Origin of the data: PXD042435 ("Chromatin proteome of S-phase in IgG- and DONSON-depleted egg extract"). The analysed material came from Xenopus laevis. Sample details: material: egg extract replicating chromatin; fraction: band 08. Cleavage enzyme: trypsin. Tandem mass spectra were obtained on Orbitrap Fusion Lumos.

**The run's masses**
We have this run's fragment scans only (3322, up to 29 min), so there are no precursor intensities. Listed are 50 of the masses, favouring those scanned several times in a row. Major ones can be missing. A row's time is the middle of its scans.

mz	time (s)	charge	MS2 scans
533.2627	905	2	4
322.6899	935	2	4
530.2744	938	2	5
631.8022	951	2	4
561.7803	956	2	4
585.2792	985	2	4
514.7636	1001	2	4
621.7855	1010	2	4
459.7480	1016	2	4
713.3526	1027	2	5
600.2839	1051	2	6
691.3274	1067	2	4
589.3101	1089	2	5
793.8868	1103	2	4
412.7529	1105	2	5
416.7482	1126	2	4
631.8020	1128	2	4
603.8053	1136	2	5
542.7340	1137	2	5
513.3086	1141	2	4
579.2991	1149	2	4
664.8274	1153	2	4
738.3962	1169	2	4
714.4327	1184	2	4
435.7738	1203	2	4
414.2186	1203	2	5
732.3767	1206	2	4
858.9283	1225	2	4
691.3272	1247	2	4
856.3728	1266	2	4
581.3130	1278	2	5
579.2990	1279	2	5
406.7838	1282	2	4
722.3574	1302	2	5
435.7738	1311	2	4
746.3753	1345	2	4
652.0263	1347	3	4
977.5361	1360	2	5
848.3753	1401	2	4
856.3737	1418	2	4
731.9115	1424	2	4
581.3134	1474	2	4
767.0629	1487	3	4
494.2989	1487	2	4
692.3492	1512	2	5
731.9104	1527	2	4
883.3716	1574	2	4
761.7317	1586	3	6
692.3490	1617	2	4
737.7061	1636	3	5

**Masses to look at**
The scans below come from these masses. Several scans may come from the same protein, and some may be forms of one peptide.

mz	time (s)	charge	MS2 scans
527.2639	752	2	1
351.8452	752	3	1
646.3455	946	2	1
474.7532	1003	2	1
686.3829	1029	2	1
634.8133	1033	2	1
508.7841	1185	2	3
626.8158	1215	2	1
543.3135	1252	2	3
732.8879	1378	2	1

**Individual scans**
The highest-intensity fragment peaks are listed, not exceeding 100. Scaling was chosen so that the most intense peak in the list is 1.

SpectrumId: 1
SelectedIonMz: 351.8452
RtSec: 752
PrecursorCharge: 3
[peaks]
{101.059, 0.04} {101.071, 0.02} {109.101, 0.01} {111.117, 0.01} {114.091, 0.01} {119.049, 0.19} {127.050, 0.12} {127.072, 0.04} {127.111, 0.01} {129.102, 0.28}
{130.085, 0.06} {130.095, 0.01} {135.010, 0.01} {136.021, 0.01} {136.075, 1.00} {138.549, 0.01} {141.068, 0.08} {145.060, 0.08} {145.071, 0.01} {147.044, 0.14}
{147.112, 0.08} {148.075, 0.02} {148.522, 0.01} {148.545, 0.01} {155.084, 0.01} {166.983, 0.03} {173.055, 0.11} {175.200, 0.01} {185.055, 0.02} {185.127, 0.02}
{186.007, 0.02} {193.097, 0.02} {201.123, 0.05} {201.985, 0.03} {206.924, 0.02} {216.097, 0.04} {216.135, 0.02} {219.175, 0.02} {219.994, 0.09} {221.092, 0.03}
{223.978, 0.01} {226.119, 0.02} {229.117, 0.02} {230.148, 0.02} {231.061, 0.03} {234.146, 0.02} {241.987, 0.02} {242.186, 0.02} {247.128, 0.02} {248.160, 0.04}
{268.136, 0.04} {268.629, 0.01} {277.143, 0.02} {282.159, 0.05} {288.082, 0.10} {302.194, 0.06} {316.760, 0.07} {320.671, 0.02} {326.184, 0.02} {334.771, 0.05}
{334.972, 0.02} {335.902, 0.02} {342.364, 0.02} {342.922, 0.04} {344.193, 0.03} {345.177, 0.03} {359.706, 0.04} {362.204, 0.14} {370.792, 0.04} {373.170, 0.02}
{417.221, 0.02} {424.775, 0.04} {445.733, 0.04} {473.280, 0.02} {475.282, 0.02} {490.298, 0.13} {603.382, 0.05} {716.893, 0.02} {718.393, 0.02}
What each peak is: 136.075 (immonium Y), 129.102 (y1-H2O), 362.204 (y3), 490.298 (y4), 173.055 (int. GD), 288.082 (int. GDD), 145.060 (int. GD-CO), 147.112 (y1), 302.194 (y5^2), 130.085 (y1-NH3), 201.123 (int. DL-CO), 603.382 (y5), 445.733 (y8^2), 359.706 (y6^2), 248.160 (y2), 216.097 (int. NT), 345.177 (y3-NH3), 221.092 (b2), 231.061 (int. DD), 344.193 (y3-H2O), 417.221 (y7^2), 230.148 (y2-H2O), 242.186 (int. LK), 193.097 (a2), 229.117 (int. DL)
Best match: YGDDLKNTK [99%]
From: Keratin, type II cytoskeletal 8 (P08776) (or a close relative)

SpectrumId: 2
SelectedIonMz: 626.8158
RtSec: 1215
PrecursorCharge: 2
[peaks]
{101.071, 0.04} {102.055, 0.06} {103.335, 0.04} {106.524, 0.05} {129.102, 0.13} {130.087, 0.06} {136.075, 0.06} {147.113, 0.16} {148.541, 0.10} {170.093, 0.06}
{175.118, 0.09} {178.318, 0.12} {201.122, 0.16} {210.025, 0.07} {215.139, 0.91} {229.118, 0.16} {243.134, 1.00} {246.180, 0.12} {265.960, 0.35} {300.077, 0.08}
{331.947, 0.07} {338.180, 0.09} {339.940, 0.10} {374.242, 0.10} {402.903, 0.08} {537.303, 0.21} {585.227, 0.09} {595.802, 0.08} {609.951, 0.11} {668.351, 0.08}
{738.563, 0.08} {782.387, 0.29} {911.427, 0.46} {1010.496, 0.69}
What each peak is: 243.134 (b2), 215.139 (a2), 1010.496 (y8), 911.427 (y7), 782.387 (y6), 537.303 (y4), 201.122 (int. EV-CO), 147.113 (y1), 229.118 (int. EV), 129.102 (y1-H2O), 246.180 (y2), 374.242 (y3), 668.351 (y5), 102.055 (immonium E), 136.075 (immonium Y), 130.087 (y1-NH3), 101.071 (immonium Q)
Best match: LEVENMYQVK [99%]
From: Keratin, type II cytoskeletal 8 (P08776) (or a close relative)

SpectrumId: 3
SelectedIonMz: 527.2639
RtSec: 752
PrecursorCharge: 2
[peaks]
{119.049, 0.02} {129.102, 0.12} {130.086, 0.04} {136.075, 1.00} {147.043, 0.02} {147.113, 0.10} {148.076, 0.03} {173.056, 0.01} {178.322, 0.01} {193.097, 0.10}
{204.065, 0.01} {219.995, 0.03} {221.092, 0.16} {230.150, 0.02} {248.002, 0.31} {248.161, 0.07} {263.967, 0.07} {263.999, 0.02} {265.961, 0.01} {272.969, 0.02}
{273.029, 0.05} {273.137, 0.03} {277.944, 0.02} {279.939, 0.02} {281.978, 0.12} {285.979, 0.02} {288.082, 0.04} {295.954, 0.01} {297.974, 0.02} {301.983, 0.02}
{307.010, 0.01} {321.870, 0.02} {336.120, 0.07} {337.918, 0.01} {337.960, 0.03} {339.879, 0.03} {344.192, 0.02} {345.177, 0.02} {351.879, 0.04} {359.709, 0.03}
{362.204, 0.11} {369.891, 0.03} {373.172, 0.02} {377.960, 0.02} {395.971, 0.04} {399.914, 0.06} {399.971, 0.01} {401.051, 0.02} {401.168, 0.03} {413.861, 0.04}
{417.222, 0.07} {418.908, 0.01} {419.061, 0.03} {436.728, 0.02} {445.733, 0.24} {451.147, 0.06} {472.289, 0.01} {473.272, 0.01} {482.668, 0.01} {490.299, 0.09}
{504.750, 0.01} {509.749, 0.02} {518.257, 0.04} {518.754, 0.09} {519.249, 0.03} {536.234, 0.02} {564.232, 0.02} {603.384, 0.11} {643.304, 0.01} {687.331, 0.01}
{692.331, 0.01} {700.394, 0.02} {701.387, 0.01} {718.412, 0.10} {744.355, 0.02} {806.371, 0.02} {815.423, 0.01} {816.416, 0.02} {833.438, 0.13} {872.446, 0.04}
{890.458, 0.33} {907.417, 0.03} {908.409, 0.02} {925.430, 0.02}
The same neutral mass as scan 1, in a different charge state and at about the same time. Shared peaks include scan 1's y1, y2, y3, y4, y5, y6^2, y7^2 and y8^2.
What each peak is: 136.075 (immonium Y), 890.458 (y8), 445.733 (y8^2), 221.092 (b2), 833.438 (y7), 129.102 (y1-H2O), 362.204 (y3), 603.384 (y5), 147.113 (y1), 718.412 (y6), 193.097 (a2), 490.299 (y4), 518.754 (precursor-NH3^2), 336.120 (b3), 417.222 (y7^2), 248.161 (y2), 451.147 (b4), 288.082 (int. GDD), 872.446 (y8-H2O), 518.257 (precursor-H2O^2), 130.086 (y1-NH3), 401.168 (int. GDDL), 359.709 (y6^2), 907.417 (b8), 536.234 (a5), 345.177 (y3-NH3), 806.371 (b7), 816.416 (y7-NH3), 344.192 (y3-H2O), 564.232 (b5), 230.150 (y2-H2O), 700.394 (y6-H2O), 436.728 (y8-H2O^2), 815.423 (y7-H2O), 173.056 (int. GD), 473.272 (y4-NH3), 692.331 (b6), 472.289 (y4-H2O), 701.387 (y6-NH3)
Best match: YGDDLKNTK [99%]
From: Keratin, type II cytoskeletal 8 (P08776) (or a close relative)

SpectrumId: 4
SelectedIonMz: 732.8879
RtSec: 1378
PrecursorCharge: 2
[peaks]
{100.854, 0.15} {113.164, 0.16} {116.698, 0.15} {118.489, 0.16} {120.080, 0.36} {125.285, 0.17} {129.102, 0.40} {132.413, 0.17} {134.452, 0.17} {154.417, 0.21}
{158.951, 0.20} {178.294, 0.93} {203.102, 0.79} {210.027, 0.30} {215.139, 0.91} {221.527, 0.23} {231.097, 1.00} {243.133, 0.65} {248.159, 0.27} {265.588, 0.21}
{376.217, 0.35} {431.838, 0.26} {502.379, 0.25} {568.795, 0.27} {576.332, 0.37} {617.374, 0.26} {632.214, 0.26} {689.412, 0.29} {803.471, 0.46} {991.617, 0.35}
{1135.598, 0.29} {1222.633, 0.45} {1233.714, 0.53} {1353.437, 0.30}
What each peak is: 215.139 (a2), 243.133 (b2), 1222.633 (y11), 129.102 (y1-H2O), 576.332 (y5), 120.080 (immonium F), 376.217 (y3), 1135.598 (y10), 689.412 (y6), 248.159 (y2)
Best match: LESGFQNLSIQTK [99%]
From: Keratin, type II cytoskeletal 8 (P08776) (or a close relative)

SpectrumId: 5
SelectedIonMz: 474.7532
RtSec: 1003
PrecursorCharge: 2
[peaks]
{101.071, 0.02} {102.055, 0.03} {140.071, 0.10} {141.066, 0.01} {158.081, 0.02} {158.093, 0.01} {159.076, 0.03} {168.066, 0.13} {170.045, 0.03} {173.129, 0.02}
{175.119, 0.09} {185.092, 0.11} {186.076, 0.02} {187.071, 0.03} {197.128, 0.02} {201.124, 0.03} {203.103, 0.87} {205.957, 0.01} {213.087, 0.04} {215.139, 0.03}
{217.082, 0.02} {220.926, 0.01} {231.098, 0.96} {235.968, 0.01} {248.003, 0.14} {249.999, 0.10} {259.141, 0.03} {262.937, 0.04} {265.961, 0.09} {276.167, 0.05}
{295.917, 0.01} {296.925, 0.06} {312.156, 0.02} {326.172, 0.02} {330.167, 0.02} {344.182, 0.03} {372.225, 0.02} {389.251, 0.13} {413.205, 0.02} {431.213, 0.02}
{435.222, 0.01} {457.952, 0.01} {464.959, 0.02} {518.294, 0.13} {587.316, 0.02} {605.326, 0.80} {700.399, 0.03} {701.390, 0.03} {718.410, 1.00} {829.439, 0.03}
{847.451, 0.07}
What each peak is: 718.410 (y6), 231.098 (b2), 203.103 (a2), 605.326 (y5), 518.294 (y4), 389.251 (y3), 175.119 (y1), 847.451 (y7), 276.167 (y2), 213.087 (b2-H2O), 201.124 (int. IS), 215.139 (int. LT), 701.390 (y6-NH3), 700.399 (y6-H2O), 259.141 (y2-NH3), 344.182 (b3), 102.055 (immonium E), 829.439 (y7-H2O), 197.128 (int. LT-H2O), 587.316 (y5-H2O), 330.167 (int. EIS), 217.082 (int. SE), 312.156 (int. EIS-H2O), 173.129 (int. IS-CO), 372.225 (y3-NH3), 413.205 (b4-H2O), 326.172 (b3-H2O), 431.213 (b4), 158.093 (y1-NH3)
Best match: TEISELTR [99%]
From: Keratin, type II cytoskeletal 8 (P08776) (or a close relative)

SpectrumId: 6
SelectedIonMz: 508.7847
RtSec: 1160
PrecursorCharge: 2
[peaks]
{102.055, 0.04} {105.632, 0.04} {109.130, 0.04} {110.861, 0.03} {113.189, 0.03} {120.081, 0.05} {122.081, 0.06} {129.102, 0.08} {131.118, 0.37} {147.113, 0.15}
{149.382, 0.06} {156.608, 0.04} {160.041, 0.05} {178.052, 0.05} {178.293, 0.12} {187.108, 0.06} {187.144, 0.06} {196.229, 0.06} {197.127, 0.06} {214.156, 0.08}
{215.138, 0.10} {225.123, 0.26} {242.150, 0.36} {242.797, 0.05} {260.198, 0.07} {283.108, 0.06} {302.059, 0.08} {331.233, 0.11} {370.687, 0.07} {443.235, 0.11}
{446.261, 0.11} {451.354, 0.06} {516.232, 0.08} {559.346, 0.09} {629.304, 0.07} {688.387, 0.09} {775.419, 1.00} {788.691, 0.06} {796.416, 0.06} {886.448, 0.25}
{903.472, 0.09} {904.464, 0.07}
What each peak is: 775.419 (y7), 242.150 (b2), 225.123 (b2-NH3), 886.448 (y8-NH3), 147.113 (y1), 446.261 (y4), 443.235 (y8-H2O^2), 331.233 (y3), 903.472 (y8), 559.346 (y5), 688.387 (y6), 129.102 (y1-H2O), 214.156 (a2), 260.198 (y2), 102.055 (immonium E)
Best match: LQSEIDALK [99%]
From: Keratin, type II cytoskeletal 8 (P08776) (or a close relative)

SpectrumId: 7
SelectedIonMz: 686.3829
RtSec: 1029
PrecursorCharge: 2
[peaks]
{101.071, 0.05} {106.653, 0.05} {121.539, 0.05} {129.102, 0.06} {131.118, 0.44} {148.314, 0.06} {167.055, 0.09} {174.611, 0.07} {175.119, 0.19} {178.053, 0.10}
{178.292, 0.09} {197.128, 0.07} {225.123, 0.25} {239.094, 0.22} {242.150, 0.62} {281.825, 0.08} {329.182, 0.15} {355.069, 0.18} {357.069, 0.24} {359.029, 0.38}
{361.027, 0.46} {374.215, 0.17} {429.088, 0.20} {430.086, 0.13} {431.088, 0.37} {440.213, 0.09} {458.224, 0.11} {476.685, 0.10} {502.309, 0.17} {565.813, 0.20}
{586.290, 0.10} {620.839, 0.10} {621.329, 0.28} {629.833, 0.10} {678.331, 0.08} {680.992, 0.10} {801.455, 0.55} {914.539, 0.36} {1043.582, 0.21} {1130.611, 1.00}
Against scan 6, the neutral mass is about 355.20 Da heavier. Shared peaks include that scan's b2. Moved by the same mass: scan 6's y1 to 502.309 (y4 here), y4 to 801.455 (y7 here), y5 to 914.539 (y8 here), y6 to 1043.582 (y9 here), y7 to 1130.611 (y10 here).
What each peak is: 1130.611 (y10), 242.150 (b2), 801.455 (y7), 914.539 (y8), 621.329 (y11-NH3^2), 225.123 (b2-NH3), 1043.582 (y9), 565.813 (y10^2), 175.119 (y1), 502.309 (y4), 374.215 (y3), 329.182 (b3), 458.224 (b4), 620.839 (y11-H2O^2), 629.833 (y11^2), 440.213 (b4-H2O), 101.071 (immonium Q)
Best match: LQSEIDALKAQR [99%]
From: Keratin, type II cytoskeletal 8 (P08776) (or a close relative)

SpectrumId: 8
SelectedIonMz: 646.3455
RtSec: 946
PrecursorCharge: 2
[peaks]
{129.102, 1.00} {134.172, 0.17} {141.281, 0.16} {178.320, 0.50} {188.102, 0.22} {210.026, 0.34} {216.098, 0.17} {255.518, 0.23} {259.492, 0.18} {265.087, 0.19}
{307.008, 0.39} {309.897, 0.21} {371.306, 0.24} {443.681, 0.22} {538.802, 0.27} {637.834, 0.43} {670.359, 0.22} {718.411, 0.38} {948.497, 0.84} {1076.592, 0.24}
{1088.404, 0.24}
What each peak is: 948.497 (y8), 637.834 (precursor-NH3^2), 718.411 (y6), 538.802 (y9^2), 1076.592 (y9), 188.102 (a2), 216.098 (b2)
Best match: NTKTEISELTR [90%]
From: Keratin, type II cytoskeletal 8 (P08776) (or a close relative)

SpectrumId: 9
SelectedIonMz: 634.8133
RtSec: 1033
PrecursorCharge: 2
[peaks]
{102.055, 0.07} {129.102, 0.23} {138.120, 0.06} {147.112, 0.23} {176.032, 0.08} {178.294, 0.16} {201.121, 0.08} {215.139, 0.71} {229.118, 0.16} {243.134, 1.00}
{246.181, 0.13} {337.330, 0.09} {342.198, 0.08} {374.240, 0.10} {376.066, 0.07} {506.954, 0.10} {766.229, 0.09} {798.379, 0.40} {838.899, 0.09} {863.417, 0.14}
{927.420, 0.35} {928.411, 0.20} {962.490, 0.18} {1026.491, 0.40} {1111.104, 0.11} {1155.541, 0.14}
Against scan 2, this peptide measures about 16.00 Da heavier. The peaks in common include scan 2's b2, y1, y2 and y3. Moved by the same mass: that scan's y6 to 798.379, y7 to 927.420, y8 to 1026.491.
What each peak is: 243.134 (b2), 215.139 (a2), 798.379 (y6), 1026.491 (y8), 927.420 (y7), 129.102 (y1-H2O), 147.112 (y1), 962.490 (y8-CH4SO), 229.118 (int. EV), 1155.541 (y9), 246.181 (y2), 374.240 (y3), 342.198 (b3), 201.121 (int. EV-CO), 102.055 (immonium E)
Best match: LEVENM[Oxidation]YQVK [99%]
From: Keratin, type II cytoskeletal 8 (P08776) (or a close relative)

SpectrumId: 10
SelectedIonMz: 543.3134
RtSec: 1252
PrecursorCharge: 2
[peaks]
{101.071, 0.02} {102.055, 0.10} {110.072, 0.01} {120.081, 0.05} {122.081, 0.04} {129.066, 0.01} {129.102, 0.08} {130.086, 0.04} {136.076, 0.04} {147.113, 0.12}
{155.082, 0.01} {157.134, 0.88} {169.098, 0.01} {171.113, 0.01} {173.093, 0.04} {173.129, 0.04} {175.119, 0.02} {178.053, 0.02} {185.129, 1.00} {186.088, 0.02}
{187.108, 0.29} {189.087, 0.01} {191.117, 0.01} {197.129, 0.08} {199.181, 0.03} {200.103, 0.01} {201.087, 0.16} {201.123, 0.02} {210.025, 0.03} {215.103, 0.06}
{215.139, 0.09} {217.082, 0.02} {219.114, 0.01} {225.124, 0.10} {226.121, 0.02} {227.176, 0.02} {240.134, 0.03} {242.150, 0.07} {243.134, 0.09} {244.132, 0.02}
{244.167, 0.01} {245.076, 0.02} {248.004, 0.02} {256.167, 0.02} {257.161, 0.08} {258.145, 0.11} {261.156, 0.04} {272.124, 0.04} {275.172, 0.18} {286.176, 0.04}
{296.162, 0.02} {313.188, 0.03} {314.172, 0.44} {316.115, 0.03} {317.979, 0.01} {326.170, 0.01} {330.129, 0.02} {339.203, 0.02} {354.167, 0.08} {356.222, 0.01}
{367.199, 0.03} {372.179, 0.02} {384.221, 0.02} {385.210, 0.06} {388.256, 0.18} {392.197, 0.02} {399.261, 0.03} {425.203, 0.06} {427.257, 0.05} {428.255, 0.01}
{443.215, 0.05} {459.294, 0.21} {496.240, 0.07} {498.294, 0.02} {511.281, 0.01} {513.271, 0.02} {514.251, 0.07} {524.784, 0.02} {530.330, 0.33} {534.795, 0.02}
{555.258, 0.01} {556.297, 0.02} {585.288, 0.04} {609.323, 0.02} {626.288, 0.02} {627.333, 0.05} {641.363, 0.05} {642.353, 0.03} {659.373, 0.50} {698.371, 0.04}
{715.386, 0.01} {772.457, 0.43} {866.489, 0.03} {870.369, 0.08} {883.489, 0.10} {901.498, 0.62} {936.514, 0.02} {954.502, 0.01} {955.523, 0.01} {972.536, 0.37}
What each peak is: 185.129 (b2), 157.134 (a2), 901.498 (y8), 659.373 (y6), 314.172 (b3), 772.457 (y7), 972.536 (y9), 530.330 (y5), 459.294 (y4), 388.256 (y3), 275.172 (y2), 201.087 (int. AE), 147.113 (y1), 258.145 (y2-NH3), 102.055 (immonium E), 225.124 (int. EL-H2O), 883.489 (y8-H2O), 243.134 (int. EL), 215.139 (int. EL-CO), 129.102 (y1-H2O), 257.161 (y2-H2O), 354.167 (int. ELE-H2O), 242.150 (int. LQ), 385.210 (int. LEAA), 443.215 (int. AELE), 627.333 (b6), 641.363 (y6-H2O), 427.257 (b4), 173.093 (int. AE-CO), 130.086 (y1-NH3), 698.371 (b7), 286.176 (a3), 272.124 (int. EAA), 313.188 (int. ALQ), 399.261 (a4), 101.071 (immonium Q), 609.323 (b6-H2O), 372.179 (int. ELE), 556.297 (b5), 256.167 (int. AAL), 296.162 (b3-H2O)
Best match: LAELEAALQK [99%]
From: Keratin, type II cytoskeletal 8 (P08776) (or a close relative)

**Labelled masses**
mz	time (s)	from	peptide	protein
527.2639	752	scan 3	YGDDLKNTK	Keratin, type II cytoskeletal 8 (P08776) (or a close relative)
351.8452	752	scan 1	YGDDLKNTK	Keratin, type II cytoskeletal 8 (P08776) (or a close relative)
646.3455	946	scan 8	NTKTEISELTR	Keratin, type II cytoskeletal 8 (P08776) (or a close relative)
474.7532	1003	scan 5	TEISELTR	Keratin, type II cytoskeletal 8 (P08776) (or a close relative)
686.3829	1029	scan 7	LQSEIDALKAQR	Keratin, type II cytoskeletal 8 (P08776) (or a close relative)
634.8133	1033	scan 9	LEVENM[Oxidation]YQVK	Keratin, type II cytoskeletal 8 (P08776) (or a close relative)
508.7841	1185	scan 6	LQSEIDALK	Keratin, type II cytoskeletal 8 (P08776) (or a close relative)
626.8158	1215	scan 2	LEVENMYQVK	Keratin, type II cytoskeletal 8 (P08776) (or a close relative)
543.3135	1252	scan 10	LAELEAALQK	Keratin, type II cytoskeletal 8 (P08776) (or a close relative)
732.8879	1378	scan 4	LESGFQNLSIQTK	Keratin, type II cytoskeletal 8 (P08776) (or a close relative)

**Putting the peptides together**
- Scans 1, 2, 3, 4, 5, 6, 7, 8, 9 and 10: 8 peptides of Keratin, type II cytoskeletal 8 (P08776). These scans cover residues 284-293, 304-320, 325-336, 361-370 and 410-422 of its 502 residues. 1 of the peptides could also come from a close relative.